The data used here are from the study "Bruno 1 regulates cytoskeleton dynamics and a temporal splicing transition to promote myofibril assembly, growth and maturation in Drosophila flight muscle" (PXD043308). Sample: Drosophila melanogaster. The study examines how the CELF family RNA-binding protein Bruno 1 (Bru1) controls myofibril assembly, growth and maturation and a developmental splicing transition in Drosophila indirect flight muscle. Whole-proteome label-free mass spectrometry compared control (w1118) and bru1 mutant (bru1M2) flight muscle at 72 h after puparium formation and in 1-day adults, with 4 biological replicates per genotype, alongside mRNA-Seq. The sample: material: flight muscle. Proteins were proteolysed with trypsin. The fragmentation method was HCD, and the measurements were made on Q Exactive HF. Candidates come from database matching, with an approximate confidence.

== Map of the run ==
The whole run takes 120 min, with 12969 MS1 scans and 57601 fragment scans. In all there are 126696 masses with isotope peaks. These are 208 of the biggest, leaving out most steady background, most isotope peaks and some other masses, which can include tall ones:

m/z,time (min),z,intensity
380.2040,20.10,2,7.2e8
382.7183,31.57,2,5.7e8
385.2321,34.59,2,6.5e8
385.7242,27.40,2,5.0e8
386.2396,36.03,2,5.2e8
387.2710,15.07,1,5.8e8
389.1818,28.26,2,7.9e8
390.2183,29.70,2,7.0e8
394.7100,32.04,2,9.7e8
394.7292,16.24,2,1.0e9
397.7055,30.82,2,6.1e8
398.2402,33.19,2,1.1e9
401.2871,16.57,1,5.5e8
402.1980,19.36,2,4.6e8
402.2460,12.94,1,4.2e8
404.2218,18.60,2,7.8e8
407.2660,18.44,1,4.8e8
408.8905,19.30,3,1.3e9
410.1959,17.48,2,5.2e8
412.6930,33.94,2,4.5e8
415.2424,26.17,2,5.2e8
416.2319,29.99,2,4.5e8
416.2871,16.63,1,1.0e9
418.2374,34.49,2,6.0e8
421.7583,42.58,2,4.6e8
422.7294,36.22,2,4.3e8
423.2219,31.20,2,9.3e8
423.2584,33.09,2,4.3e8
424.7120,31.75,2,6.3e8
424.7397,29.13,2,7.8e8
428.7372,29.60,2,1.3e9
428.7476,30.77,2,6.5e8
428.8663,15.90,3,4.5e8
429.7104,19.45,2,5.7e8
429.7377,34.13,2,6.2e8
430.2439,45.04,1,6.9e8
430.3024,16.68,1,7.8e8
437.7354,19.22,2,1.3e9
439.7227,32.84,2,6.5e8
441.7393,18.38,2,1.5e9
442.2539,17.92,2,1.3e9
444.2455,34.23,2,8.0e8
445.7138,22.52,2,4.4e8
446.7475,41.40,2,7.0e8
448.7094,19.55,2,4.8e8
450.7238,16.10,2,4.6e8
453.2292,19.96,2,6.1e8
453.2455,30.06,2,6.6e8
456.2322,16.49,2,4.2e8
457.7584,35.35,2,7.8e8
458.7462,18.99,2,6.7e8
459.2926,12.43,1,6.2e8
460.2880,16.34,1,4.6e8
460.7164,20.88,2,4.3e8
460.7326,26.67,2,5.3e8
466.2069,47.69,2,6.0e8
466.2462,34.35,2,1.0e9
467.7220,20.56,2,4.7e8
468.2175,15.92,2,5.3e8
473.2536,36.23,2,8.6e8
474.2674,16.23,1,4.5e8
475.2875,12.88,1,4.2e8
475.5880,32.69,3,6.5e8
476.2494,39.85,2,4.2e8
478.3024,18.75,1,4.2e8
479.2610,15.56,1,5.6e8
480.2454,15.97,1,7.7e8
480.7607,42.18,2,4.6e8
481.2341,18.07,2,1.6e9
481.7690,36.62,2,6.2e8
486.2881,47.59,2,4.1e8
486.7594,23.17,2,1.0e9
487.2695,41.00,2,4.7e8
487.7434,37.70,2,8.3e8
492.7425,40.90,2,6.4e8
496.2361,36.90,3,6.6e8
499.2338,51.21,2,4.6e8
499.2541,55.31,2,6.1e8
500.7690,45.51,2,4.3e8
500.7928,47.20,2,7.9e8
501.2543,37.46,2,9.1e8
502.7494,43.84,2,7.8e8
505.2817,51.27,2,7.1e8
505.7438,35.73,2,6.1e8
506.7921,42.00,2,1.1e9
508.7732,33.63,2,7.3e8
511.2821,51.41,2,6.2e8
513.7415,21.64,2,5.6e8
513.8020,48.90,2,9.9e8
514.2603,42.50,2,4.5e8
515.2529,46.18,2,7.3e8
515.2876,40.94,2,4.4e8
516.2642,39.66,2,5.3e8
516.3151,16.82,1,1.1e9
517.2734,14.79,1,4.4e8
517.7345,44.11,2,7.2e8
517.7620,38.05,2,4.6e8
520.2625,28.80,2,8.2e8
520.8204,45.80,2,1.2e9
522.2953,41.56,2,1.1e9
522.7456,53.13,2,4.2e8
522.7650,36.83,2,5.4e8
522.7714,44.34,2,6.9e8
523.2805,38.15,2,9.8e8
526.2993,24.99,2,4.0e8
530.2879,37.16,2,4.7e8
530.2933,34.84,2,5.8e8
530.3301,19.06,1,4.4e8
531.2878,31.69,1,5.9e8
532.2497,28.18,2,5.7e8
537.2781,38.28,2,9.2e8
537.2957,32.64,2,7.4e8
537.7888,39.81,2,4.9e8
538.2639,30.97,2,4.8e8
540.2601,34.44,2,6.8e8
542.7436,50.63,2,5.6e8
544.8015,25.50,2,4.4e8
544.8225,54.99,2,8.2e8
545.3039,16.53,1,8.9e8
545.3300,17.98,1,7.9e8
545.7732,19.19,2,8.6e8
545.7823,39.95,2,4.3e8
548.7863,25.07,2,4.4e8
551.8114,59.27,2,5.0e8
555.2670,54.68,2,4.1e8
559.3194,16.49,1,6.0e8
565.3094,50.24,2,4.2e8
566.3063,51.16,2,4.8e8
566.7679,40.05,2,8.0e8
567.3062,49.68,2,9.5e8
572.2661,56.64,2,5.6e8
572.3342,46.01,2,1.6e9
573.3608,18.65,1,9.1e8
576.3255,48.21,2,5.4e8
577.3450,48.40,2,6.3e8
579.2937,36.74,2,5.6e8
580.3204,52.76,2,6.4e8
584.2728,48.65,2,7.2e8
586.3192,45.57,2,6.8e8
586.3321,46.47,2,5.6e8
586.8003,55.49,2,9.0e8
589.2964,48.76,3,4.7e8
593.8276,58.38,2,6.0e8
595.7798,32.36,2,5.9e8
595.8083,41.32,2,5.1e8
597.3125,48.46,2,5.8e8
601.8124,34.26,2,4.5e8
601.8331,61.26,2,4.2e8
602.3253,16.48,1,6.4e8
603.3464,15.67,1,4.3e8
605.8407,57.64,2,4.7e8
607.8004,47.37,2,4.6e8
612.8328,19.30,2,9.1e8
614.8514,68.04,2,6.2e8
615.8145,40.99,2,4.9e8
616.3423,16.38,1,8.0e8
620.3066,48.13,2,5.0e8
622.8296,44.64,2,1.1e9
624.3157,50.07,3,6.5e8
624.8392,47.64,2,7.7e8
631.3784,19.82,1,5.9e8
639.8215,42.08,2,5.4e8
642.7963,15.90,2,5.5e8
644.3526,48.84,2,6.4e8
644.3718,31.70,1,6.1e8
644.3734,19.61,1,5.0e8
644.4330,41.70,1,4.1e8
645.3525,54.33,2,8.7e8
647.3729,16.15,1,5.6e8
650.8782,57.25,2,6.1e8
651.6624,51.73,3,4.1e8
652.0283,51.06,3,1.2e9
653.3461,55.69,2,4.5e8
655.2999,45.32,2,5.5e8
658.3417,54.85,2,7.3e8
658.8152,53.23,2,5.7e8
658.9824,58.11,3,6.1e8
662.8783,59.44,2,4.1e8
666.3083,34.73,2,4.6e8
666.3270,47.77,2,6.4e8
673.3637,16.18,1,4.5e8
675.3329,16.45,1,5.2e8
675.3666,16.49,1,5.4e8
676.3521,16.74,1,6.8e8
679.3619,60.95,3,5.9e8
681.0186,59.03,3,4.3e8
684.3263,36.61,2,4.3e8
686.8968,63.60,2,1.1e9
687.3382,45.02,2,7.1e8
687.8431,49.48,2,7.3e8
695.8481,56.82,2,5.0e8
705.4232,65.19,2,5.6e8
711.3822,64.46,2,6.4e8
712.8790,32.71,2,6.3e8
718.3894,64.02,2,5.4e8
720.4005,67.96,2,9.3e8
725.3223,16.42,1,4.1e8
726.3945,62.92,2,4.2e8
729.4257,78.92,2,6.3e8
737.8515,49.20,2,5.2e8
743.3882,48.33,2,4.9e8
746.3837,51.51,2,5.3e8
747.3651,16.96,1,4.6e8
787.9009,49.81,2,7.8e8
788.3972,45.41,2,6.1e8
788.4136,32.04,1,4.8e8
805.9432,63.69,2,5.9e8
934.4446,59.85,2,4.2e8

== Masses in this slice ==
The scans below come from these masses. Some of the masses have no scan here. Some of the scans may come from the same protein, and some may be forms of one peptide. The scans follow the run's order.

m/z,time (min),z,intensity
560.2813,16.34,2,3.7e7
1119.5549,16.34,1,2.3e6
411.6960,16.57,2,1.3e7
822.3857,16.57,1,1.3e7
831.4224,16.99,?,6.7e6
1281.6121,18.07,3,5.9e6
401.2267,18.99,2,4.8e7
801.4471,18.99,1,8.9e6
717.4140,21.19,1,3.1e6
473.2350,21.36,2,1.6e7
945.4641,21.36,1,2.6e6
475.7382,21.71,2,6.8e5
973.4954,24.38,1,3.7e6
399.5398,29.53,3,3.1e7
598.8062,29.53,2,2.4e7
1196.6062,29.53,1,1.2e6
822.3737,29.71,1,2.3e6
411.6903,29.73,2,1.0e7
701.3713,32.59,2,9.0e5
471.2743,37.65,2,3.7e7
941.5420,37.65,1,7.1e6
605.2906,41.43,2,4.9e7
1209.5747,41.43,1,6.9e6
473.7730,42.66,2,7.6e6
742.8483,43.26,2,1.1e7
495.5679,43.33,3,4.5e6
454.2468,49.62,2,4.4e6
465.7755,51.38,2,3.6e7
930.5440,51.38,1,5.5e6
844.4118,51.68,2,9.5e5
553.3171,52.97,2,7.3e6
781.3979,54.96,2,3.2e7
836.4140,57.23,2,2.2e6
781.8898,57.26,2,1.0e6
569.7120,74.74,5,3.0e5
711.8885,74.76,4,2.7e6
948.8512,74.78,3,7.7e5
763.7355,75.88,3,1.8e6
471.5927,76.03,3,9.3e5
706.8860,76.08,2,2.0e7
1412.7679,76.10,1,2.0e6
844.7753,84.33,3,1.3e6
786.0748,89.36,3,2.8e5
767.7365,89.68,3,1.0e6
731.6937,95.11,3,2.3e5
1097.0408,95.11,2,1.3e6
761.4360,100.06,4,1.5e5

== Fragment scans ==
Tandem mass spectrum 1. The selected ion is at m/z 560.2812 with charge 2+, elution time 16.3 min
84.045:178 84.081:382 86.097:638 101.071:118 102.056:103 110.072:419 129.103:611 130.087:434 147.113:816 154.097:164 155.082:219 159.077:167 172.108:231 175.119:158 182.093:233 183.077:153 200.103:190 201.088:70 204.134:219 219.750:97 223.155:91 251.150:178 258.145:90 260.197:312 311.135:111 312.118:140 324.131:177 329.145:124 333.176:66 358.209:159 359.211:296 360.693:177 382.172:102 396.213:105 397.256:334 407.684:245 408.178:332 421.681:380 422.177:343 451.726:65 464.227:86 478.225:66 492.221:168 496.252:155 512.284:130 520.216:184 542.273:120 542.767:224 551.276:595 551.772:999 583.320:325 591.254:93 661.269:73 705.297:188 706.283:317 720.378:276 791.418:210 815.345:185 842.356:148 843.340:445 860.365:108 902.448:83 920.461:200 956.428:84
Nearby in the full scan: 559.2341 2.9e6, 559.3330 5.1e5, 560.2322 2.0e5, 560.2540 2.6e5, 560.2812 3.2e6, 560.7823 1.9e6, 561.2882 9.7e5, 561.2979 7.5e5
Suggested sequence: QAEAHADHIK (confidence 99%)
Source protein: MICOS complex subunit Mic60 (Mitofilin, P91928)
Explained peaks: {"imm E-18": 84.05, "imm K-17": 84.08, "imm L/I": 86.10, "a1": 101.07, "imm E": 102.06, "imm H": 110.07, "y1-18": 129.10, "y1-17": 130.09, "y1": 147.11, "a2": 172.11, "b2-18": 182.09, "b2-17": 183.08, "b2": 200.10, "int. AE": 201.09, "int. HI-28": 223.16, "int. HI": 251.15, "y2": 260.20, "b3-18": 311.14, "b3-17": 312.12, "int. HAD": 324.13, "b3": 329.15, "y6^2+": 360.69, "b4-18": 382.17, "y7^2+": 396.21, "y3": 397.26, "b8-18^2+": 421.68, "b8-17^2+": 422.18, "y8-18^2+": 451.73, "b9-18^2+": 478.23, "y9^2+": 496.25, "y4": 512.28, "b5-17": 520.22, "prec-18^2+": 551.28, "prec-17^2+": 551.77, "y5": 583.32, "b6-17": 591.25, "b7-18": 705.30, "b7-17": 706.28, "y6": 720.38, "y7": 791.42, "b8-18": 842.36, "b8-17": 843.34, "b8": 860.37, "y8-18": 902.45, "y8": 920.46, "b9-17": 956.43}

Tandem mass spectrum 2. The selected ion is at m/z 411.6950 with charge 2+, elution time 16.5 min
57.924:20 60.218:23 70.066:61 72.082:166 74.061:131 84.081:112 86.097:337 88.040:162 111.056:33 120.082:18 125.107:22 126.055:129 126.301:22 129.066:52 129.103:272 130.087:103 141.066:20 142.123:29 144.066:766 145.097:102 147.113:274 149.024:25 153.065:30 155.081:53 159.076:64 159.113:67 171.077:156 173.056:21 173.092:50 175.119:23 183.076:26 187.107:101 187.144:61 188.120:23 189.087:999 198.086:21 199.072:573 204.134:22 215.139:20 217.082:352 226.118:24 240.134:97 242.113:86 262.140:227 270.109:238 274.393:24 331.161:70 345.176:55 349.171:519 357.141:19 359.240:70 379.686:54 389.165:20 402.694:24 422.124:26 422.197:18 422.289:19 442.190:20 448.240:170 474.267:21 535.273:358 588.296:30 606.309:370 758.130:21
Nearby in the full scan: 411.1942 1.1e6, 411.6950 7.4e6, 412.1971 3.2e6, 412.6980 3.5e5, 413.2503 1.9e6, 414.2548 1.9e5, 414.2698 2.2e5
Suggested sequence: DTASVSDK (confidence 99%)
Source protein: MICOS complex subunit Mic60 (Mitofilin, P91928)
Explained peaks: {"imm V": 72.08, "imm T": 74.06, "imm K-17": 84.08, "a1": 88.04, "y1-18": 129.10, "y1-17": 130.09, "int. AS-18": 141.07, "int. TA-28": 145.10, "y1": 147.11, "int. TA-18": 155.08, "int. AS": 159.08, "int. SV-28": 159.11, "int. TA": 173.09, "int. SV": 187.11, "a2": 189.09, "b2-18": 199.07, "b2": 217.08, "y2": 262.14, "b3-18": 270.11, "y3-18": 331.16, "y7-18^2+": 345.18, "y3": 349.17, "b4-18": 357.14, "int. SVSD": 389.17, "prec-18^2+": 402.69, "y4": 448.24, "y5": 535.27, "y6-18": 588.30, "y6": 606.31}

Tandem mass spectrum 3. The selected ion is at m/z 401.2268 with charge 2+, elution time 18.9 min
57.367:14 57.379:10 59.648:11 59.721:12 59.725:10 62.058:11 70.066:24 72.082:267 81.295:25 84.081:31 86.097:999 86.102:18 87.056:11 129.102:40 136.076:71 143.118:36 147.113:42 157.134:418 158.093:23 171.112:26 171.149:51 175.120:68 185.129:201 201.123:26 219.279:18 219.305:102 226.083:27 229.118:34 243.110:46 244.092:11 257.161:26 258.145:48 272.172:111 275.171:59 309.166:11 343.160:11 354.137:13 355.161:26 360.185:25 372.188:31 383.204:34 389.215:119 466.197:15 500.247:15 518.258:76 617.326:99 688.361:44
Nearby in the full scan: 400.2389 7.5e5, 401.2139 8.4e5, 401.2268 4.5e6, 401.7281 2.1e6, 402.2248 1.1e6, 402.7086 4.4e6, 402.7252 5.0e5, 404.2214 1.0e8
Suggested sequence: LAVENQK (confidence 99%)
Source protein: MICOS complex subunit Mic60 (Mitofilin, P91928)
Explained peaks: {"imm V": 72.08, "imm K-17": 84.08, "imm L/I": 86.10, "imm N": 87.06, "y1-18": 129.10, "int. AV-28": 143.12, "y1": 147.11, "a2": 157.13, "int. AV": 171.11, "b2": 185.13, "int. VE-28": 201.12, "int. EN-18": 226.08, "int. VE": 229.12, "int. NQ": 243.11, "int. EN": 244.09, "y2-18": 257.16, "y2-17": 258.15, "y2": 275.17, "y5^2+": 309.17, "int. VEN": 343.16, "y3-17": 372.19, "y3": 389.22, "y4-18": 500.25, "y4": 518.26, "y5": 617.33, "y6": 688.36}

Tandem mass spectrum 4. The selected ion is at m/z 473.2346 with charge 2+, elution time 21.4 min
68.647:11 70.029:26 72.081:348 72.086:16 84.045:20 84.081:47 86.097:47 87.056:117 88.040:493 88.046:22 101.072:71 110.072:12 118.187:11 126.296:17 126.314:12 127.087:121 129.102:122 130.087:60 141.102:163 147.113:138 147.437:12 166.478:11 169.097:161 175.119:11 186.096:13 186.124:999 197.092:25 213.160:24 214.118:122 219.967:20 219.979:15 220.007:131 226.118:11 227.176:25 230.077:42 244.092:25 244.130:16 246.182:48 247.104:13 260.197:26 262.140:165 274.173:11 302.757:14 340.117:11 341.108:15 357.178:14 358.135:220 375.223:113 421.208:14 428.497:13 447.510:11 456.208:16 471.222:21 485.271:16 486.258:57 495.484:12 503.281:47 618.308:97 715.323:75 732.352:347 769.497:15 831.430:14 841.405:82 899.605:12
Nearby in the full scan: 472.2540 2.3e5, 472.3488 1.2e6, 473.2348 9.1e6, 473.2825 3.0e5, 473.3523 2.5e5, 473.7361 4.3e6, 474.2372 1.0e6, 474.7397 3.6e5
Suggested sequence: NVNDQIDK (confidence 99%)
Source protein: MICOS complex subunit Mic60 (Mitofilin, P91928)
Explained peaks: {"imm V": 72.08, "imm Q-17": 84.05, "imm K-17": 84.08, "imm L/I": 86.10, "a1": 87.06, "imm D": 88.04, "imm Q": 101.07, "y1-18": 129.10, "y1-17": 130.09, "y1": 147.11, "a2": 186.12, "b2-17": 197.09, "b2": 214.12, "int. ND": 230.08, "int. DQ": 244.09, "y2-18": 244.13, "y2": 262.14, "int. DQI": 357.18, "int. NDQ": 358.14, "y3": 375.22, "int. NDQI": 471.22, "y4-18": 485.27, "y4-17": 486.26, "y4": 503.28, "y5": 618.31, "y6-17": 715.32, "y6": 732.35}

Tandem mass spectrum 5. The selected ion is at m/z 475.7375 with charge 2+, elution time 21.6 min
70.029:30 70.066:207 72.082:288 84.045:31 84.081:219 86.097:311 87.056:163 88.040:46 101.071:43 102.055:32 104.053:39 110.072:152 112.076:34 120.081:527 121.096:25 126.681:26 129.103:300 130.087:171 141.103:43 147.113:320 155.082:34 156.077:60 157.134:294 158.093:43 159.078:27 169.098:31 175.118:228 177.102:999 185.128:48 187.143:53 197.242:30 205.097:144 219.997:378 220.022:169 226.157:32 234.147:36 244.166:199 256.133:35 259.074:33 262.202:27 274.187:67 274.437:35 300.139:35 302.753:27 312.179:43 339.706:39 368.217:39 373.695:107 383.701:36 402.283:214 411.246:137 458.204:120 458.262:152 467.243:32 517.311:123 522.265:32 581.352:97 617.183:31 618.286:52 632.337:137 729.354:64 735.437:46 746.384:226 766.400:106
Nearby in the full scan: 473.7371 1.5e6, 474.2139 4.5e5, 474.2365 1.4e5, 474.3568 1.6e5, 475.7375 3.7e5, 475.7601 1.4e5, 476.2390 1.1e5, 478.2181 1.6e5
Suggested sequence: GFNDDVRK (confidence 98%)
Source protein: MICOS complex subunit Mic60 (Mitofilin, P91928)
Explained peaks: {"imm V": 72.08, "imm K-17": 84.08, "imm N": 87.06, "imm D": 88.04, "imm F": 120.08, "y1-18": 129.10, "y1-17": 130.09, "y1": 147.11, "a2": 177.10, "b2": 205.10, "y6^2+": 373.70, "y3": 402.28, "y4": 517.31, "y5": 632.34, "y6-17": 729.35, "y6": 746.38}

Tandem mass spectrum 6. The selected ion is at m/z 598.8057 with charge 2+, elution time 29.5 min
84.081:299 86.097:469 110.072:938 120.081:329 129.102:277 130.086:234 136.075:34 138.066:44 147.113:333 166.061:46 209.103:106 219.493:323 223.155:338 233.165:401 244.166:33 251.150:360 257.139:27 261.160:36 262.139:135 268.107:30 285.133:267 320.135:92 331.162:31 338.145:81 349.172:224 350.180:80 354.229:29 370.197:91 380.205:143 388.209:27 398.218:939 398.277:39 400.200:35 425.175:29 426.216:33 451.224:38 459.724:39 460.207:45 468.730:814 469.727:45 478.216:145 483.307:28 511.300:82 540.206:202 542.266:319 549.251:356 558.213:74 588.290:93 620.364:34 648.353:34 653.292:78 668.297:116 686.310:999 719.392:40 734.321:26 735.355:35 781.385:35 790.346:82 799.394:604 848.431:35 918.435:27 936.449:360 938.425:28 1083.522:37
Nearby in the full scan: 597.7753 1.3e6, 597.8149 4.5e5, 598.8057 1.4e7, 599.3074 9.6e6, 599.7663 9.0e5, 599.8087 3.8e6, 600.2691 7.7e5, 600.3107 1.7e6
Suggested sequence: IFHIHAESDK (confidence 99%)
Source protein: MICOS complex subunit Mic60 (Mitofilin, P91928)
Explained peaks: {"imm K-17": 84.08, "imm L/I": 86.10, "imm H": 110.07, "imm F": 120.08, "y1-18": 129.10, "y1-17": 130.09, "y1": 147.11, "int. HA": 209.10, "int. HI-28": 223.16, "a2": 233.17, "int. HI": 251.15, "int. FH-28": 257.14, "b2": 261.16, "y2": 262.14, "int. FH": 285.13, "int. HAE-18": 320.14, "y3-18": 331.16, "int. HAE": 338.15, "y3": 349.17, "b3-18": 380.21, "int. HIH": 388.21, "b3": 398.22, "y7^2+": 400.20, "int. HAES": 425.18, "y8-18^2+": 459.72, "y4-18": 460.21, "y8^2+": 468.73, "y4": 478.22, "a4": 483.31, "b4": 511.30, "y9^2+": 542.27, "y5": 549.25, "y6-18": 668.30, "y6": 686.31, "b6": 719.39, "y7-18": 781.39, "y7": 799.39, "y8-18": 918.44, "y8": 936.45, "y9": 1083.52}

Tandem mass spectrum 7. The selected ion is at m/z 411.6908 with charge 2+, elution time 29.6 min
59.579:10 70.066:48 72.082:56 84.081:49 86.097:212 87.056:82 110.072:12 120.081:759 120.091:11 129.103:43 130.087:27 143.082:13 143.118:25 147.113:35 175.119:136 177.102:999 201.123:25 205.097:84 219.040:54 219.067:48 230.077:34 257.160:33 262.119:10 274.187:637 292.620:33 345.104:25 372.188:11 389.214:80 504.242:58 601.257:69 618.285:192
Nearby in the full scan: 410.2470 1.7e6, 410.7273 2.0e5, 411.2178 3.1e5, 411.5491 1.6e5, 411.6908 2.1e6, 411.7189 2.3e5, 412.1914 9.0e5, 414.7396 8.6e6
Against scan 5, this peptide measures about 128.09 Da lighter. Shared peaks include that scan's b2. Shifted by that mass: that scan's y3 to 274.19 (y2 here), y4 to 389.21 (y3 here), y5 to 504.24 (y4 here), y6 to 618.29 (y5 here).
Suggested sequence: GFNDDVR (confidence 99%)
Source protein: MICOS complex subunit Mic60 (Mitofilin, P91928)
Explained peaks: {"imm V": 72.08, "imm N": 87.06, "imm F": 120.08, "y1": 175.12, "a2": 177.10, "b2": 205.10, "int. ND": 230.08, "y2-17": 257.16, "int. FN": 262.12, "y2": 274.19, "int. NDD": 345.10, "y3-17": 372.19, "y3": 389.21, "y4": 504.24, "y5-17": 601.26, "y5": 618.29}

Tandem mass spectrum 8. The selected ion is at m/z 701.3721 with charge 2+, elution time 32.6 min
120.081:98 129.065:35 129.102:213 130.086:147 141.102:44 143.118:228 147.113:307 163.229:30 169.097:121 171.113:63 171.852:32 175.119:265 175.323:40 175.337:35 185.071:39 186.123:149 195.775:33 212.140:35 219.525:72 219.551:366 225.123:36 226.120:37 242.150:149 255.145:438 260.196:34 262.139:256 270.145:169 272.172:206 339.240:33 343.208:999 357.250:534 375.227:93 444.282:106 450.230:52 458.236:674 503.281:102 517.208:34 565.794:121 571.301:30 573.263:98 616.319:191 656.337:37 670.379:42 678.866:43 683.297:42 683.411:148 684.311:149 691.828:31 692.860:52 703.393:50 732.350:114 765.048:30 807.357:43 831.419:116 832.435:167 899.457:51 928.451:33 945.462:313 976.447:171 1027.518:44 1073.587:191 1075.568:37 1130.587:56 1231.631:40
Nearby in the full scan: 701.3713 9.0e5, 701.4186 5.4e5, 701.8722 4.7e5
Against scan 4, this peptide measures about 456.28 Da heavier. Recurring here: scan 4's y1, y2, y3, y4 and y6. Moved by the same mass: scan 4's b2 to 670.38 (b6 here).
Suggested sequence: GITK(cam)NVNDQIDK (confidence 90%)
Source protein: MICOS complex subunit Mic60 (Mitofilin, P91928)
Explained peaks: {"y1-18": 129.10, "y1-17": 130.09, "a2": 143.12, "y1": 147.11, "b2": 171.11, "y2": 262.14, "y3": 375.23, "b8^2+": 450.23, "y4": 503.28, "y9^2+": 565.79, "y10^2+": 616.32, "b6": 670.38, "prec-17^2+": 692.86, "y6": 732.35, "y7": 831.42, "b8": 899.46, "y8": 945.46, "b9": 1027.52, "y9": 1130.59, "y10": 1231.63}

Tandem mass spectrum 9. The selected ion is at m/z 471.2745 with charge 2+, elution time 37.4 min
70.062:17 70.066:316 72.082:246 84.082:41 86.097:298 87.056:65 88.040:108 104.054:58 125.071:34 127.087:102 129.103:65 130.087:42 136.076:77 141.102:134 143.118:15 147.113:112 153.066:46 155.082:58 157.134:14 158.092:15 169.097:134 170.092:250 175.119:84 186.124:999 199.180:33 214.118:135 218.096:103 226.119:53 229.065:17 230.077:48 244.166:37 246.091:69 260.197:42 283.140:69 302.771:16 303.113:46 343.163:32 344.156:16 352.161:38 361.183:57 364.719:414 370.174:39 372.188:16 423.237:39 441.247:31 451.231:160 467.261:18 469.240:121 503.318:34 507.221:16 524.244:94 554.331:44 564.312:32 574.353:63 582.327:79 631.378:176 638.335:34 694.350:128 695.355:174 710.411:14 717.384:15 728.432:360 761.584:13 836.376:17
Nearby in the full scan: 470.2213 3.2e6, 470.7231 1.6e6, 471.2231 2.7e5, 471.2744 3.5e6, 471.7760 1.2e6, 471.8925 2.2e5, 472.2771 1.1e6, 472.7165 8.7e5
Suggested sequence: NVPGAGSVIK (confidence 99%)
Source protein: MICOS complex subunit Mic60 (Mitofilin, P91928)
Explained peaks: {"imm P": 70.07, "imm V": 72.08, "imm K-17": 84.08, "imm L/I": 86.10, "a1": 87.06, "int. PG-28": 127.09, "y1-18": 129.10, "y1-17": 130.09, "y1": 147.11, "int. PG": 155.08, "a2": 186.12, "b2": 214.12, "int. PGA": 226.12, "y2": 260.20, "int. PGAG": 283.14, "y8^2+": 364.72, "int. PGAGS": 370.17, "int. PGAGSV": 469.24, "y5": 503.32, "y6": 574.35, "y7": 631.38, "y8": 728.43}
Likely interfering peptide: NMGLYGER (2+), giving y1 175.12, b2 246.09, b3 303.11, y3 361.18, y4 524.24, y6 694.35

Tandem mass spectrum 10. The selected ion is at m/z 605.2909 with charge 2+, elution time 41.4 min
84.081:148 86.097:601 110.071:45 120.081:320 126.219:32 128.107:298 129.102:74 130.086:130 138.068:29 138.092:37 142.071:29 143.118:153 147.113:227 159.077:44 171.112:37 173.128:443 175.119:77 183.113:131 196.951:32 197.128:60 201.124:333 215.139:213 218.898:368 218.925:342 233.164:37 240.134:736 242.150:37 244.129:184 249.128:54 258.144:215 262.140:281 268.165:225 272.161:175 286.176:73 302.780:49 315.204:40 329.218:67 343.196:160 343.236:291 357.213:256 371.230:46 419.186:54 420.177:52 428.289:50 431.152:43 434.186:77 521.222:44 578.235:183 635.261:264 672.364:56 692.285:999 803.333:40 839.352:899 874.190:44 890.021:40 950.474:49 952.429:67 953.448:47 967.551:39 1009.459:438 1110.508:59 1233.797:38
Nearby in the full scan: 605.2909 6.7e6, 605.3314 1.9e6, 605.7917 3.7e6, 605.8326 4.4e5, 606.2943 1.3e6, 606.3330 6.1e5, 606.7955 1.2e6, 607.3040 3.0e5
Suggested sequence: VTGLFGGGSGDDK (confidence 99%)
Source protein: MICOS complex subunit Mic60 (Mitofilin, P91928)
Explained peaks: {"imm K-17": 84.08, "imm L/I": 86.10, "imm F": 120.08, "y1-18": 129.10, "y1-17": 130.09, "int. GL-28": 143.12, "y1": 147.11, "int. TG": 159.08, "int. GL": 171.11, "a2": 173.13, "b2-18": 183.11, "b2": 201.12, "b3-18": 240.13, "y2-18": 244.13, "b3": 258.14, "y2": 262.14, "int. TGL": 272.16, "a4": 343.24, "b4": 371.23, "y9^2+": 420.18, "y4": 434.19, "y5": 521.22, "y6": 578.24, "y7": 635.26, "y8": 692.29, "y9": 839.35, "y10": 952.43, "y11": 1009.46, "y12": 1110.51}

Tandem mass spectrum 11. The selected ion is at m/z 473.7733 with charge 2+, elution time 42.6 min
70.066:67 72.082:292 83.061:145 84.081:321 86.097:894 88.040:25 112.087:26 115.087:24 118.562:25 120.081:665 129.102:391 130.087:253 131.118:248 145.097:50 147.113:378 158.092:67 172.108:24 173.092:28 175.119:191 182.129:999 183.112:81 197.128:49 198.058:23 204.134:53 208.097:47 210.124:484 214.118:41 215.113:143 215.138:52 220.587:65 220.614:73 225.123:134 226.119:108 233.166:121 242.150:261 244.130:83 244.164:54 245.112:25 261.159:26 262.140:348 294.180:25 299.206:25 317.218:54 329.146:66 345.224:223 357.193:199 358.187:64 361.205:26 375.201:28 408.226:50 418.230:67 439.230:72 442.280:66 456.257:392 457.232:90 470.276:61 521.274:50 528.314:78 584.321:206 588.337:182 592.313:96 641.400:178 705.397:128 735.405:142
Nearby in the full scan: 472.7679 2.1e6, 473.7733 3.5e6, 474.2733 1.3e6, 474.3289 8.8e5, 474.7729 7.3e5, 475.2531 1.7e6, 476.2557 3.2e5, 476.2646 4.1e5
Suggested sequence: LQLAGM(ox)LGK (confidence 99%)
Source protein: MICOS complex subunit Mic60 (Mitofilin, P91928)
Explained peaks: {"imm K-17": 84.08, "imm L/I": 86.10, "y1-18": 129.10, "y1-17": 130.09, "y1": 147.11, "y2": 204.13, "b2-17": 225.12, "b2": 242.15, "y3-18": 299.21, "y3": 317.22, "y5": 521.27, "y6-64": 528.31, "y6": 592.31, "y7-64": 641.40, "y7": 705.40}

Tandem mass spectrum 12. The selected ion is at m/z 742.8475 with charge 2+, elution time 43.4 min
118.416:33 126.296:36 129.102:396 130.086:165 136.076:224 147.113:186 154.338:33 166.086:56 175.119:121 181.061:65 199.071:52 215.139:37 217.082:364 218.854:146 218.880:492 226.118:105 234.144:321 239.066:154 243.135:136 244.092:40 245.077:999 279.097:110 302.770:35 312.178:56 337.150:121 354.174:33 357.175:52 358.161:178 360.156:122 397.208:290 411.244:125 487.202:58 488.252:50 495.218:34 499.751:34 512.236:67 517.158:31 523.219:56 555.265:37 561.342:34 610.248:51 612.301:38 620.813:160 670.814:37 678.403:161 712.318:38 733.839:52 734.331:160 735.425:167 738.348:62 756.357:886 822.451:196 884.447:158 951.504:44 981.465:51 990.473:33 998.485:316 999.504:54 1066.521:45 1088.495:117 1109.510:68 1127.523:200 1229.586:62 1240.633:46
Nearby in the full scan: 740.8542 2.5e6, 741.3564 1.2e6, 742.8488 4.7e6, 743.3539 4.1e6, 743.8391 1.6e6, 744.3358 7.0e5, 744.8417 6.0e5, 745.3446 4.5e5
Suggested sequence: DELENKPFDYSK (confidence 99%)
Source protein: MICOS complex subunit Mic60 (Mitofilin, P91928)
Explained peaks: {"y1-18": 129.10, "y1-17": 130.09, "imm Y": 136.08, "y1": 147.11, "int. EL-28": 215.14, "a2": 217.08, "y2": 234.14, "int. EL": 243.14, "int. EN": 244.09, "b2": 245.08, "int. DY": 279.10, "int. LEN": 357.18, "b3": 358.16, "int. PFD": 360.16, "y3": 397.21, "b4": 487.20, "int. KPFD": 488.25, "y8^2+": 499.75, "y4": 512.24, "int. PFDY": 523.22, "y9-18^2+": 555.27, "int. PFDYS": 610.25, "y10-17^2+": 612.30, "y10^2+": 620.81, "b6-17": 712.32, "prec-18^2+": 733.84, "prec-17^2+": 734.33, "y6-18": 738.35, "y6": 756.36, "y7": 884.45, "y8-17": 981.47, "y8": 998.49, "b9": 1088.50, "y9": 1127.52, "y10": 1240.63}

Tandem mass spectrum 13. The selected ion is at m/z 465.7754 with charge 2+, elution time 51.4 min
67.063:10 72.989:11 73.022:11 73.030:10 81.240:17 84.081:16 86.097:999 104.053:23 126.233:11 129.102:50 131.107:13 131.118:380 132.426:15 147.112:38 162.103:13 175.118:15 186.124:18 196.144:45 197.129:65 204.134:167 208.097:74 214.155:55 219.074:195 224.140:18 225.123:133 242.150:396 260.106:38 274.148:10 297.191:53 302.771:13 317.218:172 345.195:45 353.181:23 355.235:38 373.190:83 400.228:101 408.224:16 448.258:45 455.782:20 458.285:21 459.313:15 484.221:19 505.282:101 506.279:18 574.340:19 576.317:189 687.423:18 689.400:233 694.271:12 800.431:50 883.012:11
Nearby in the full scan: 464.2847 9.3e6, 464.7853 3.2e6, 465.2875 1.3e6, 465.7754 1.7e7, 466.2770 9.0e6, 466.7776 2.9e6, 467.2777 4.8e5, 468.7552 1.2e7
Relative to scan 11, the neutral mass is about 16.00 Da lighter. Recurring here: that scan's b2, y1, y2 and y3. Moved by the same mass: scan 11's y5 to 505.28, y6 to 576.32, y7 to 689.40.
Suggested sequence: LQLAGMLGK (confidence 99%)
Source protein: MICOS complex subunit Mic60 (Mitofilin, P91928)
Explained peaks: {"imm K-17": 84.08, "imm L/I": 86.10, "imm M": 104.05, "y1-18": 129.10, "y1": 147.11, "y2-18": 186.12, "y2": 204.13, "a2": 214.16, "b2-18": 224.14, "b2-17": 225.12, "b2": 242.15, "int. AGM": 260.11, "y3": 317.22, "b3": 355.24, "int. LAGM": 373.19, "y4": 448.26, "y5": 505.28, "y6": 576.32, "y7": 689.40, "y8-17": 800.43}

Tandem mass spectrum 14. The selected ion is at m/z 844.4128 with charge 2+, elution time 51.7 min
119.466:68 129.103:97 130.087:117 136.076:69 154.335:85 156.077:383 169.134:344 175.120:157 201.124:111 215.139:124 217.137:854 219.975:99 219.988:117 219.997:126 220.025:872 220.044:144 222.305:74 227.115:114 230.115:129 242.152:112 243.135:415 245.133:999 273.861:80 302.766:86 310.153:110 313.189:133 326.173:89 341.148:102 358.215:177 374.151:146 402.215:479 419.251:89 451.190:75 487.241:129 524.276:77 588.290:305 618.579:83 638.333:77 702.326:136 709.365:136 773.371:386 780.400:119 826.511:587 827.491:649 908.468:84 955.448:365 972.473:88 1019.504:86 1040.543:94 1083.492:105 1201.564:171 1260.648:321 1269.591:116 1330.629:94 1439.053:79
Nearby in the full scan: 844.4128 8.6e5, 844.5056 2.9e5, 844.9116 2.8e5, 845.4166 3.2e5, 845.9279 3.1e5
Suggested sequence: LMLETQQAANTLM(ox)AH (confidence 99%)
Source protein: MICOS complex subunit Mic60 (Mitofilin, P91928)
Explained peaks: {"y1": 156.08, "a2": 217.14, "y2": 227.12, "b2": 245.13, "y3-64": 310.15, "b3": 358.22, "y3": 374.15, "y4": 487.24, "y5": 588.29, "y6": 702.33, "y7-64": 709.37, "y7": 773.37, "y8-64": 780.40, "y9-64": 908.47, "y9-17": 955.45, "y9": 972.47, "y10-17": 1083.49, "y11": 1201.56, "y12": 1330.63}

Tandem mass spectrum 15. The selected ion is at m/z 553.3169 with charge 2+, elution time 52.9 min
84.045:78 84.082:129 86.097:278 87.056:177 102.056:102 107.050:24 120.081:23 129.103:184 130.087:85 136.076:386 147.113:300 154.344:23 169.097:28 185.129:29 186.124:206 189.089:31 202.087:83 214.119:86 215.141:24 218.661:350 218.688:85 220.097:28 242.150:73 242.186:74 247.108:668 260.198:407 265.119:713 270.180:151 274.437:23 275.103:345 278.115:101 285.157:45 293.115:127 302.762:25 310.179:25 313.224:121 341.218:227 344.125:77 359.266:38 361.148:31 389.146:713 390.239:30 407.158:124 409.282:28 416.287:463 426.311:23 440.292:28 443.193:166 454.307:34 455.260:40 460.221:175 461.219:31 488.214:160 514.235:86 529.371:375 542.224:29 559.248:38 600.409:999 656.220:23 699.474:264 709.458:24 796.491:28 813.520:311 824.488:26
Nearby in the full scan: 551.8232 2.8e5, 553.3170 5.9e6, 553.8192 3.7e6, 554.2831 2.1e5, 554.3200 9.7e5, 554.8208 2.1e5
Suggested sequence: EYNVAIGVLK (confidence 99%)
Source protein: MICOS complex subunit Mic60 (Mitofilin, P91928)
Explained peaks: {"imm E-18": 84.05, "imm K-17": 84.08, "imm L/I": 86.10, "imm N": 87.06, "a1": 102.06, "y1-18": 129.10, "y1-17": 130.09, "imm Y": 136.08, "y1": 147.11, "int. AI": 185.13, "int. NV-28": 186.12, "int. NV": 214.12, "int. AIG": 242.15, "y2-18": 242.19, "y2": 260.20, "a2": 265.12, "int. IGV": 270.18, "b2-18": 275.10, "int. YN": 278.12, "int. NVA": 285.16, "b2": 293.12, "int. VAIG": 341.22, "y3": 359.27, "b3-18": 389.15, "b3": 407.16, "y4": 416.29, "b4-18": 488.21, "y5": 529.37, "b5-18": 559.25, "y6": 600.41, "y7": 699.47, "y8-17": 796.49, "y8": 813.52}

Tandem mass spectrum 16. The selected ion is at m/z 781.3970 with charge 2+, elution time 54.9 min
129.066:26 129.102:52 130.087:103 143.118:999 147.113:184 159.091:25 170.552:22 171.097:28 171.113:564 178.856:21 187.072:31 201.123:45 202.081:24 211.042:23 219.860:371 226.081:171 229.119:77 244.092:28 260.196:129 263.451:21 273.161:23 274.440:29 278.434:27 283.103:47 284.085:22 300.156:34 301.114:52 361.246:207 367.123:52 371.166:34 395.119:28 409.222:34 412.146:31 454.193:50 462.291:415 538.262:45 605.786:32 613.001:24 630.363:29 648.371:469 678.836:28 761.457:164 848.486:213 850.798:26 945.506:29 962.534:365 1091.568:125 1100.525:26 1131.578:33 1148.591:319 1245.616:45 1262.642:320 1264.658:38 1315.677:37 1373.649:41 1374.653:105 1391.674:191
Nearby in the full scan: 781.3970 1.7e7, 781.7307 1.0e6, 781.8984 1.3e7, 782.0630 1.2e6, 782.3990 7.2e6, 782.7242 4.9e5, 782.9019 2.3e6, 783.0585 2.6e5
Suggested sequence: AVENGENSLWTTLK (confidence 99%)
Source protein: MICOS complex subunit Mic60 (Mitofilin, P91928)
Explained peaks: {"y1-18": 129.10, "y1-17": 130.09, "a2": 143.12, "y1": 147.11, "imm W": 159.09, "b2": 171.11, "int. GE": 187.07, "int. SL": 201.12, "int. NS": 202.08, "int. EN-18": 226.08, "int. VE": 229.12, "int. EN": 244.09, "y2": 260.20, "int. ENG-18": 283.10, "b3": 300.16, "int. ENG": 301.11, "y3": 361.25, "b5-17": 454.19, "y4": 462.29, "y5-18": 630.36, "y5": 648.37, "y6": 761.46, "y7": 848.49, "y8-17": 945.51, "y8": 962.53, "y9": 1091.57, "y10-17": 1131.58, "y10": 1148.59, "y11-17": 1245.62, "y11": 1262.64, "y12-18": 1373.65, "y12-17": 1374.65, "y12": 1391.67}

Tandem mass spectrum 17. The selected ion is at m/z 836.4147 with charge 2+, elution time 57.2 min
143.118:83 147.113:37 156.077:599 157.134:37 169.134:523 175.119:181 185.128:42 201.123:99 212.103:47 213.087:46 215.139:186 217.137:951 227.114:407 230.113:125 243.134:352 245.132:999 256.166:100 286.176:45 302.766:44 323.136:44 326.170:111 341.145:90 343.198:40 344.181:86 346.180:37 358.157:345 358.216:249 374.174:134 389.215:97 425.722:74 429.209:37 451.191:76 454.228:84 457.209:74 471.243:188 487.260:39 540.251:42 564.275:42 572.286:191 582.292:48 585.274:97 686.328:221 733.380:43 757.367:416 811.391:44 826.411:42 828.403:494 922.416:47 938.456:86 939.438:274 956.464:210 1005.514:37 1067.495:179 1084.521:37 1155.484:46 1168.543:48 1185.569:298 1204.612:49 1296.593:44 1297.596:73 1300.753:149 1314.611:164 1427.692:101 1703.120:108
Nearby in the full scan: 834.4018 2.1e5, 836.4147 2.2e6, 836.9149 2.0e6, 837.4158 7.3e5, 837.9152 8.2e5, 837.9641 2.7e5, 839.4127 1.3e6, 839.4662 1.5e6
Against scan 14, the neutral mass is about 16.00 Da lighter. The peaks in common include that scan's b2, b3, y1 and y2. Shifted by that mass: scan 14's y3 to 358.16, y4 to 471.24, y5 to 572.29, y6 to 686.33, y7 to 757.37.
Suggested sequence: LMLETQQAANTLMAH (confidence 99%)
Source protein: MICOS complex subunit Mic60 (Mitofilin, P91928)
Explained peaks: {"y1": 156.08, "int. TQ-18": 212.10, "int. TL": 215.14, "a2": 217.14, "y2": 227.11, "int. TQ": 230.11, "int. LE": 243.13, "b2": 245.13, "int. LET-18": 326.17, "int. LET": 344.18, "int. TLM": 346.18, "y3": 358.16, "b3": 358.22, "int. MLE": 374.17, "int. TQQA": 429.21, "y4": 471.24, "b4": 487.26, "y5": 572.29, "y6": 686.33, "y7": 757.37, "b7-18": 826.41, "y8": 828.40, "y9-18": 938.46, "y9-17": 939.44, "y9": 956.46, "y10-17": 1067.50, "y10": 1084.52, "y11-17": 1168.54, "y11": 1185.57, "y12-18": 1296.59, "y12-17": 1297.60, "y12": 1314.61, "y13": 1427.69}

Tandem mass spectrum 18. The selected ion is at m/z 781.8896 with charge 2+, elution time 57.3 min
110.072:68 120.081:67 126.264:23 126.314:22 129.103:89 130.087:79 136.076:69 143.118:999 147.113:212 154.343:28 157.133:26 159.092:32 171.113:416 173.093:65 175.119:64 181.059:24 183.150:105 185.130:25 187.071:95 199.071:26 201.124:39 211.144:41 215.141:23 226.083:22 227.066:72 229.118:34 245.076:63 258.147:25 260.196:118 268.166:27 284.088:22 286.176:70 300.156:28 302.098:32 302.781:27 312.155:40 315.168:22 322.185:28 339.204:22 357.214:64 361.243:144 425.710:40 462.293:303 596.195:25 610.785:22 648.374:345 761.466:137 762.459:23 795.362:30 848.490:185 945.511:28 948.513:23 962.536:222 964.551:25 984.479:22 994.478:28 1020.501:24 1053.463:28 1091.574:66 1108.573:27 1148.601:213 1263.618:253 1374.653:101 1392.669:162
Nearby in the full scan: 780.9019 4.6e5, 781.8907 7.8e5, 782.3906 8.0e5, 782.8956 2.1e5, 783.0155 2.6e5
Compared with scan 16, the neutral mass is about 0.99 Da heavier. Shared peaks include scan 16's y3, y4, y5, y6, y7, y8, y9 and y10. Moved by the same mass: scan 16's y11 to 1263.62, y12 to 1392.67.
Suggested sequence: AVEN(deam)GENSLWTTLK (confidence 99%)
Source protein: MICOS complex subunit Mic60 (Mitofilin, P91928)
Explained peaks: {"y1-18": 129.10, "y1-17": 130.09, "a2": 143.12, "y1": 147.11, "imm W": 159.09, "b2": 171.11, "int. GE": 187.07, "int. SL": 201.12, "int. TL": 215.14, "int. EN(deam)-18": 227.07, "int. VE": 229.12, "int. EN(deam)": 245.08, "y2": 260.20, "int. EN(deam)G-18": 284.09, "b3": 300.16, "int. EN(deam)G": 302.10, "int. NSL": 315.17, "y3": 361.24, "y4": 462.29, "y5": 648.37, "y6": 761.47, "y7": 848.49, "y8-17": 945.51, "y8": 962.54, "y9": 1091.57, "y10": 1148.60, "y11": 1263.62, "y12-18": 1374.65, "y12": 1392.67}

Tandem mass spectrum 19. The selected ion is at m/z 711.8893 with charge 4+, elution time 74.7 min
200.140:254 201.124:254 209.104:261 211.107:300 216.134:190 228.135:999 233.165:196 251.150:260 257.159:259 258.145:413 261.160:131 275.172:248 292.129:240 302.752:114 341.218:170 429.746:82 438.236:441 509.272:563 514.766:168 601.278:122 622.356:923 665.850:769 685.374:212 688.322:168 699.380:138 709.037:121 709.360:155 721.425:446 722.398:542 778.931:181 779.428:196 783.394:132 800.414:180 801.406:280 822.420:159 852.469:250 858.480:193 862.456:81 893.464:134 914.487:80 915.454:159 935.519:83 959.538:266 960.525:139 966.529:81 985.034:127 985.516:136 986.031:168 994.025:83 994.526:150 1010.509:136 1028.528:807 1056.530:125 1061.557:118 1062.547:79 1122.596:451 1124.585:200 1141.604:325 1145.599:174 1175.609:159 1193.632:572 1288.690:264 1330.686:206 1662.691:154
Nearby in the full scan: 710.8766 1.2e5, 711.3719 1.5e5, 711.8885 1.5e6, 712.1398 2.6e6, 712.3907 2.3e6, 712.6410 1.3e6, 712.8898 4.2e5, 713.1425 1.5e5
Suggested sequence: LNLSKEDLDLFILHAYTHVLAYQK (confidence 99%)
Source protein: MICOS complex subunit Mic60 (Mitofilin, P91928)
Explained peaks: {"a2": 200.14, "int. LS": 201.12, "int. HA": 209.10, "b2-17": 211.11, "int. SK": 216.13, "b2": 228.14, "int. LF-28": 233.17, "int. LH": 251.15, "y2-18": 257.16, "y2-17": 258.15, "int. LF": 261.16, "y2": 275.17, "int. YQ": 292.13, "b3": 341.22, "y7^2+": 429.75, "y3": 438.24, "y4": 509.27, "b9^2+": 514.77, "y5": 622.36, "y11^2+": 665.85, "y6": 721.43, "y12^2+": 722.40, "y13^2+": 778.93, "b20^3+": 779.43, "b7-17": 783.39, "b7": 800.41, "y14^2+": 852.47, "y7": 858.48, "y8": 959.54, "y16^2+": 966.53, "b17-18^2+": 985.03, "b17-17^2+": 985.52, "b17^2+": 994.03, "b17^2+ 13C": 994.53, "b9-18": 1010.51, "b9": 1028.53, "b18^2+": 1062.55, "y9": 1122.60, "b10-17": 1124.59, "b10": 1141.60, "y10-18": 1175.61, "y10": 1193.63, "b11": 1288.69, "y11": 1330.69}

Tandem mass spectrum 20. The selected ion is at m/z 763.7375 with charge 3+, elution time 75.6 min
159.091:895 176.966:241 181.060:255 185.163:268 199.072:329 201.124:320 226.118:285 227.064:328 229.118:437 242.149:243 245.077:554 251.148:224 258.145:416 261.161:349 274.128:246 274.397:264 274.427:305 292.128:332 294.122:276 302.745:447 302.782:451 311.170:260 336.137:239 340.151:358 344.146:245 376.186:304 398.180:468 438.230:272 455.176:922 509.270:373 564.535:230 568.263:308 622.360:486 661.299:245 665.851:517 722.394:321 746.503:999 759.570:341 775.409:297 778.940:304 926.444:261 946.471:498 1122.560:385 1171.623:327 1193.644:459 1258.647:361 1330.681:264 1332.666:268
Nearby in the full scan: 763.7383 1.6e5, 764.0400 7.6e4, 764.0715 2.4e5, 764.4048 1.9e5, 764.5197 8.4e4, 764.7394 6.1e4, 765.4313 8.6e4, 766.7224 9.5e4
Against scan 19, the neutral mass is about 555.34 Da lighter. Recurring here: that scan's y3, y4, y5, y10, y12^2+ and y13^2+. Shifted by that mass: scan 19's b7 to 245.08 (b2 here).
Suggested sequence: EDLDLFILHAYTHVLAYQK (confidence 90%)
Source protein: MICOS complex subunit Mic60 (Mitofilin, P91928)
Explained peaks: {"b2-18": 227.06, "b2": 245.08, "y2-17": 258.15, "b3-18": 340.15, "int. DLD": 344.15, "int. DLF": 376.19, "y3": 438.23, "b4-18": 455.18, "y4": 509.27, "b5-18": 568.26, "y5": 622.36, "b11^2+": 665.85, "y12^2+": 722.39, "y13^2+": 778.94, "y10": 1193.64, "b11": 1330.68}

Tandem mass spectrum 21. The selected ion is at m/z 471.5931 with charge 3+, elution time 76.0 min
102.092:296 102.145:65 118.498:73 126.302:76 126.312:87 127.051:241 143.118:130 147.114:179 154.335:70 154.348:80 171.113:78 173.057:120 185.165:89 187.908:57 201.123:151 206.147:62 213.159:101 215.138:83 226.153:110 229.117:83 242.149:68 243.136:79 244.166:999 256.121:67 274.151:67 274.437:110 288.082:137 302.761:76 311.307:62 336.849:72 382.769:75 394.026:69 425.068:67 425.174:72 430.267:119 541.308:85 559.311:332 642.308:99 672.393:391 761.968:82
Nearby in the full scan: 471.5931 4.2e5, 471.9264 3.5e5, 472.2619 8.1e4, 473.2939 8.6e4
Suggested sequence: GDDLVAAVLESVPK (confidence 99%)
Source protein: MICOS complex subunit Mic60 (Mitofilin, P91928)
Explained peaks: {"int. VA-28": 143.12, "y1": 147.11, "int. VA": 171.11, "b2": 173.06, "int. LV-28": 185.17, "int. DL-28": 201.12, "int. LV": 213.16, "int. LE-28": 215.14, "int. DL": 229.12, "int. VAA": 242.15, "int. LE": 243.14, "y2": 244.17, "b3": 288.08, "y4": 430.27, "y5-18": 541.31, "y5": 559.31, "b7": 642.31, "y6": 672.39}

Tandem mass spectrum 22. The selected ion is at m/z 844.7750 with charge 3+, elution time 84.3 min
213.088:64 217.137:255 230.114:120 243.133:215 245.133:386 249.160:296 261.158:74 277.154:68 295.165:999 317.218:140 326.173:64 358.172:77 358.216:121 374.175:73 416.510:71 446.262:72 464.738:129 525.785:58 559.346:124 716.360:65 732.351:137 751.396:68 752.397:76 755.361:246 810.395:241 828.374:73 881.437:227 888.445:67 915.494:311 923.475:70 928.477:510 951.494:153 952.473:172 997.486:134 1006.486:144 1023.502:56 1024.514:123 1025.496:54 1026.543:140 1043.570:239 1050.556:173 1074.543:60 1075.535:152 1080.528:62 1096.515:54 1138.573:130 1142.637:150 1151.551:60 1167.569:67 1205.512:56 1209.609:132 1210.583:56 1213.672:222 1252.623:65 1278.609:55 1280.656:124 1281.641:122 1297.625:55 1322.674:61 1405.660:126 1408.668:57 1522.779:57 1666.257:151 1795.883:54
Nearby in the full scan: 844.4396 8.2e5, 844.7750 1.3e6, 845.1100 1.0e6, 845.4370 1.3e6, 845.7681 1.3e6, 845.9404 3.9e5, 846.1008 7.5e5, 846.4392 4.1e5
Suggested sequence: LMLETQQAANTLMAHAAASGLLYL via the M+1 peak (confidence 80%); alternatively anything else (confidence 20%)
Source protein: MICOS complex subunit Mic60 (Mitofilin, P91928), if the peptide is right
Explained peaks: {"a2": 217.14, "int. AAS": 230.11, "b2": 245.13, "y2-18": 277.15, "y2": 295.17, "int. TQQ": 358.17, "b3": 358.22, "int. MLE": 374.18, "b6": 716.36, "b20-17^2+": 997.49, "y23^2+": 1209.61, "b17": 1795.88}

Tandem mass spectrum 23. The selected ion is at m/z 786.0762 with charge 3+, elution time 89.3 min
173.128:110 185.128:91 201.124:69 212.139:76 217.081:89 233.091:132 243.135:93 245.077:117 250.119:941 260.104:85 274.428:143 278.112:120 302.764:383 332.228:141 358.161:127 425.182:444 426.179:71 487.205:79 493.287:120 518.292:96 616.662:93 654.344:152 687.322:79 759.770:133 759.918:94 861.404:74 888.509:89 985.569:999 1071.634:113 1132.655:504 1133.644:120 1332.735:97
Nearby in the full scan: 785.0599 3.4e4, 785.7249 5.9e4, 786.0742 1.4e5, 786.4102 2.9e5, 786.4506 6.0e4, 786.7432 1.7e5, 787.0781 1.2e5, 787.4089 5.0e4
Suggested sequence: NYFIDEIESIFPGLSLADK(cam)K (confidence 35%); alternatively anything else (confidence 65%)
Source protein: MICOS complex subunit Mic60 (Mitofilin, P91928), if the peptide is right
Explained peaks: {"int. SI-28": 173.13, "int. LA": 185.13, "int. SI": 201.12, "int. ES": 217.08, "int. EI": 243.14, "int. DE": 245.08, "a2": 250.12, "b2-18": 260.10, "b2": 278.11, "y2": 332.23, "int. IDE": 358.16, "b3": 425.18, "int. DEIE": 487.21, "y9^2+": 493.29, "y4": 518.29, "y8": 888.51, "y9": 985.57, "y12": 1332.74}

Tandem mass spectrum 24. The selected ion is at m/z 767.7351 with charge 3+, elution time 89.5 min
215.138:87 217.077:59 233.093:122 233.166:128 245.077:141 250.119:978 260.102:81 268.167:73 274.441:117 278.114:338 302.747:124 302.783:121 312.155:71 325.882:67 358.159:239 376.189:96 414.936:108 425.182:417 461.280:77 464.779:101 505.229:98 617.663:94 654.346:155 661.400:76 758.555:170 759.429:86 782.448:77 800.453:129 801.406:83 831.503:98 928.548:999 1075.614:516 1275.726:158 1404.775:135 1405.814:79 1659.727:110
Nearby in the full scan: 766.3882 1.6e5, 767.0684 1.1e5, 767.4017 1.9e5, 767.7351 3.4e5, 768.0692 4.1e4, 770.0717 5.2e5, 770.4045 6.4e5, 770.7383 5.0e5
Suggested sequence: NYFIDEIESIFPGLSLADKK via the M+2 peak (confidence 99%)
Source protein: MICOS complex subunit Mic60 (Mitofilin, P91928)
Explained peaks: {"int. DE": 245.08, "a2": 250.12, "b2-18": 260.10, "int. PGL": 268.17, "b2": 278.11, "int. IDE": 358.16, "int. FID": 376.19, "b3": 425.18, "y4": 461.28, "y9^2+": 464.78, "int. FIDE": 505.23, "y6": 661.40, "y14^2+": 759.43, "y8": 831.50, "y9": 928.55, "y10": 1075.61, "y12": 1275.73, "y13": 1404.78}

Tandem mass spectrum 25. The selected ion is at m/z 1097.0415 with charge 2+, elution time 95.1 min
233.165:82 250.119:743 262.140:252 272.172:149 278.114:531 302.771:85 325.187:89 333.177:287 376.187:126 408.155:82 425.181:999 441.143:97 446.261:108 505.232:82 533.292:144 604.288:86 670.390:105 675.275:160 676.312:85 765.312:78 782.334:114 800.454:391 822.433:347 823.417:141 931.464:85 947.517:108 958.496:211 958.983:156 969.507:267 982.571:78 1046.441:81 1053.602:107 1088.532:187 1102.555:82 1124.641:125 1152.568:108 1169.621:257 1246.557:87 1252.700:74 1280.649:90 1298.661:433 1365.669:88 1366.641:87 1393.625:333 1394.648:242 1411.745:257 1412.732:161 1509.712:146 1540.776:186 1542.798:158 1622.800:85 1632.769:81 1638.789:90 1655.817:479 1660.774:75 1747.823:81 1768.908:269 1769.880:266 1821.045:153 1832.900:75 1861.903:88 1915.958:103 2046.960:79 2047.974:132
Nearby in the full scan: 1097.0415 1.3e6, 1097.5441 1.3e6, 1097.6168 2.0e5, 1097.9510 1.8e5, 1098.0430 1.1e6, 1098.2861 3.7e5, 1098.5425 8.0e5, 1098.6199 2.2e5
Suggested sequence: NYFIDEIESIFPGLSLADK and a sodium ion in place of a proton (+21.982 Da), position not fixed by the fragments (confidence 90%)
Source protein: MICOS complex subunit Mic60 (Mitofilin, P91928)
Explained peaks: {"a2": 250.12, "y2": 262.14, "b2": 278.11, "y3": 333.18, "int. FID": 376.19, "b3-17": 408.16, "b3": 425.18, "y4": 446.26, "int. FIDE": 505.23, "y5": 533.29, "b6-17": 765.31, "b6": 782.33, "y8": 800.45, "y9": 947.52, "y17^2+": 958.50, "b8": 1046.44, "prec-17^2+": 1088.53, "b10": 1246.56, "y12-18": 1280.65, "y12": 1298.66, "b11": 1393.63, "y13": 1411.75, "y14": 1540.78, "y15-17": 1638.79, "y15": 1655.82, "b14": 1660.77, "b15": 1747.82, "y16": 1768.91, "y17": 1915.96, "b18": 2046.96, "b18 13C": 2047.97}

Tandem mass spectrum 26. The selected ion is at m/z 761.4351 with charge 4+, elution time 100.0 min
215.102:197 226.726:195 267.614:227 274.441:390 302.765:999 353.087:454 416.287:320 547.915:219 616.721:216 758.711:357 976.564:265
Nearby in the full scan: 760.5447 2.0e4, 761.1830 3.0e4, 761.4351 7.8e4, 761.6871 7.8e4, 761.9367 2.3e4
Suggested sequence: DVVELEKAIELSAQLAVKEYNVAIGVLK via the M+1 peak (confidence 55%); alternatively anything else (confidence 45%)
Source protein: MICOS complex subunit Mic60 (Mitofilin, P91928), if the peptide is right
Explained peaks: {"b2": 215.10, "y4": 416.29, "y9": 976.56}

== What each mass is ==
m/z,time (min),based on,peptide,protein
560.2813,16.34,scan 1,QAEAHADHIK,Mitofilin
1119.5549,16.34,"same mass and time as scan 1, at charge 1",QAEAHADHIK,Mitofilin
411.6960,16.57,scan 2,DTASVSDK,Mitofilin
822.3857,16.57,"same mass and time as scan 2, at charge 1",DTASVSDK,Mitofilin
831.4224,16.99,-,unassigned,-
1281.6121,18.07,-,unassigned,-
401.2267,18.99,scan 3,LAVENQK,Mitofilin
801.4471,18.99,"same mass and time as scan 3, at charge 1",LAVENQK,Mitofilin
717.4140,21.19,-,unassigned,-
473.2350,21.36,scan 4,NVNDQIDK,Mitofilin
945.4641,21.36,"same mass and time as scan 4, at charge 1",NVNDQIDK,Mitofilin
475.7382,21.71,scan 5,GFNDDVRK,Mitofilin
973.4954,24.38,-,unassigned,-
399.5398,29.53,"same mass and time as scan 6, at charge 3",IFHIHAESDK,Mitofilin
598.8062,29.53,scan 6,IFHIHAESDK,Mitofilin
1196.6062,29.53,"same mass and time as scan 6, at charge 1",IFHIHAESDK,Mitofilin
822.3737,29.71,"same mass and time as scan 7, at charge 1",GFNDDVR,Mitofilin
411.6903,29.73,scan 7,GFNDDVR,Mitofilin
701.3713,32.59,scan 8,GITK(cam)NVNDQIDK,Mitofilin
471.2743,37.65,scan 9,NVPGAGSVIK,Mitofilin
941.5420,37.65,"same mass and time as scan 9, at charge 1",NVPGAGSVIK,Mitofilin
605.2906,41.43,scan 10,VTGLFGGGSGDDK,Mitofilin
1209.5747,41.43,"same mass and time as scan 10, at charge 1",VTGLFGGGSGDDK,Mitofilin
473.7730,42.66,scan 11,LQLAGM(ox)LGK,Mitofilin
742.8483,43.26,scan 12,DELENKPFDYSK,Mitofilin
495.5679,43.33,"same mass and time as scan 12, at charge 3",DELENKPFDYSK,Mitofilin
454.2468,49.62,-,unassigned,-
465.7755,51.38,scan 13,LQLAGMLGK,Mitofilin
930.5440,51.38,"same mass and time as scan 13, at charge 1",LQLAGMLGK,Mitofilin
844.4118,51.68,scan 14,LMLETQQAANTLM(ox)AH,Mitofilin
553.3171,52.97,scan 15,EYNVAIGVLK,Mitofilin
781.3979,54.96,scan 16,AVENGENSLWTTLK,Mitofilin
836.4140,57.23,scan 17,LMLETQQAANTLMAH,Mitofilin
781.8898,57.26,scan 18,AVEN(deam)GENSLWTTLK,Mitofilin
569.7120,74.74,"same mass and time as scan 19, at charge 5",LNLSKEDLDLFILHAYTHVLAYQK,Mitofilin
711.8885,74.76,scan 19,LNLSKEDLDLFILHAYTHVLAYQK,Mitofilin
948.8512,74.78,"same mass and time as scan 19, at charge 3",LNLSKEDLDLFILHAYTHVLAYQK,Mitofilin
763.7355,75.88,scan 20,EDLDLFILHAYTHVLAYQK,Mitofilin
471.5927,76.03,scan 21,GDDLVAAVLESVPK,Mitofilin
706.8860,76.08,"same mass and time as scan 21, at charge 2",GDDLVAAVLESVPK,Mitofilin
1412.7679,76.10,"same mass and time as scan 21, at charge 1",GDDLVAAVLESVPK,Mitofilin
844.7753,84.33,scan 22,LMLETQQAANTLMAHAAASGLLYL via the M+1 peak (uncertain),"Mitofilin, if the peptide is right"
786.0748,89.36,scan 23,NYFIDEIESIFPGLSLADK(cam)K (only a guess),"Mitofilin, if the peptide is right"
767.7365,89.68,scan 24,NYFIDEIESIFPGLSLADKK via the M+2 peak,Mitofilin
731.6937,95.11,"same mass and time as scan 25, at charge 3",NYFIDEIESIFPGLSLADK with a sodium ion in place of a proton (+21.982 Da) (unlocalised),Mitofilin
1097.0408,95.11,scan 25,NYFIDEIESIFPGLSLADK + a sodium ion in place of a proton (+21.982 Da) (site open),Mitofilin
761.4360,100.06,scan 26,DVVELEKAIELSAQLAVKEYNVAIGVLK via the M+1 peak (uncertain),"Mitofilin, if the peptide is right"

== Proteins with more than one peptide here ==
- Scans 1, 2, 3, 4, 5, 6, 7, 8, 9, 10, 11, 12, 13, 14, 15, 16, 17, 18, 19, 20, 21, 24 and 25: 20 peptides of MICOS complex subunit Mic60 (Mitofilin, P91928). These scans cover residues 104-113, 124-135, 154-166, 240-257, 262-275, 344-351, 361-404, 448-454, 456-465, 474-483, 514-522, 586-599, 659-670 and 716-730 of its 739 residues. Scans 22, 23 and 26 may belong here too.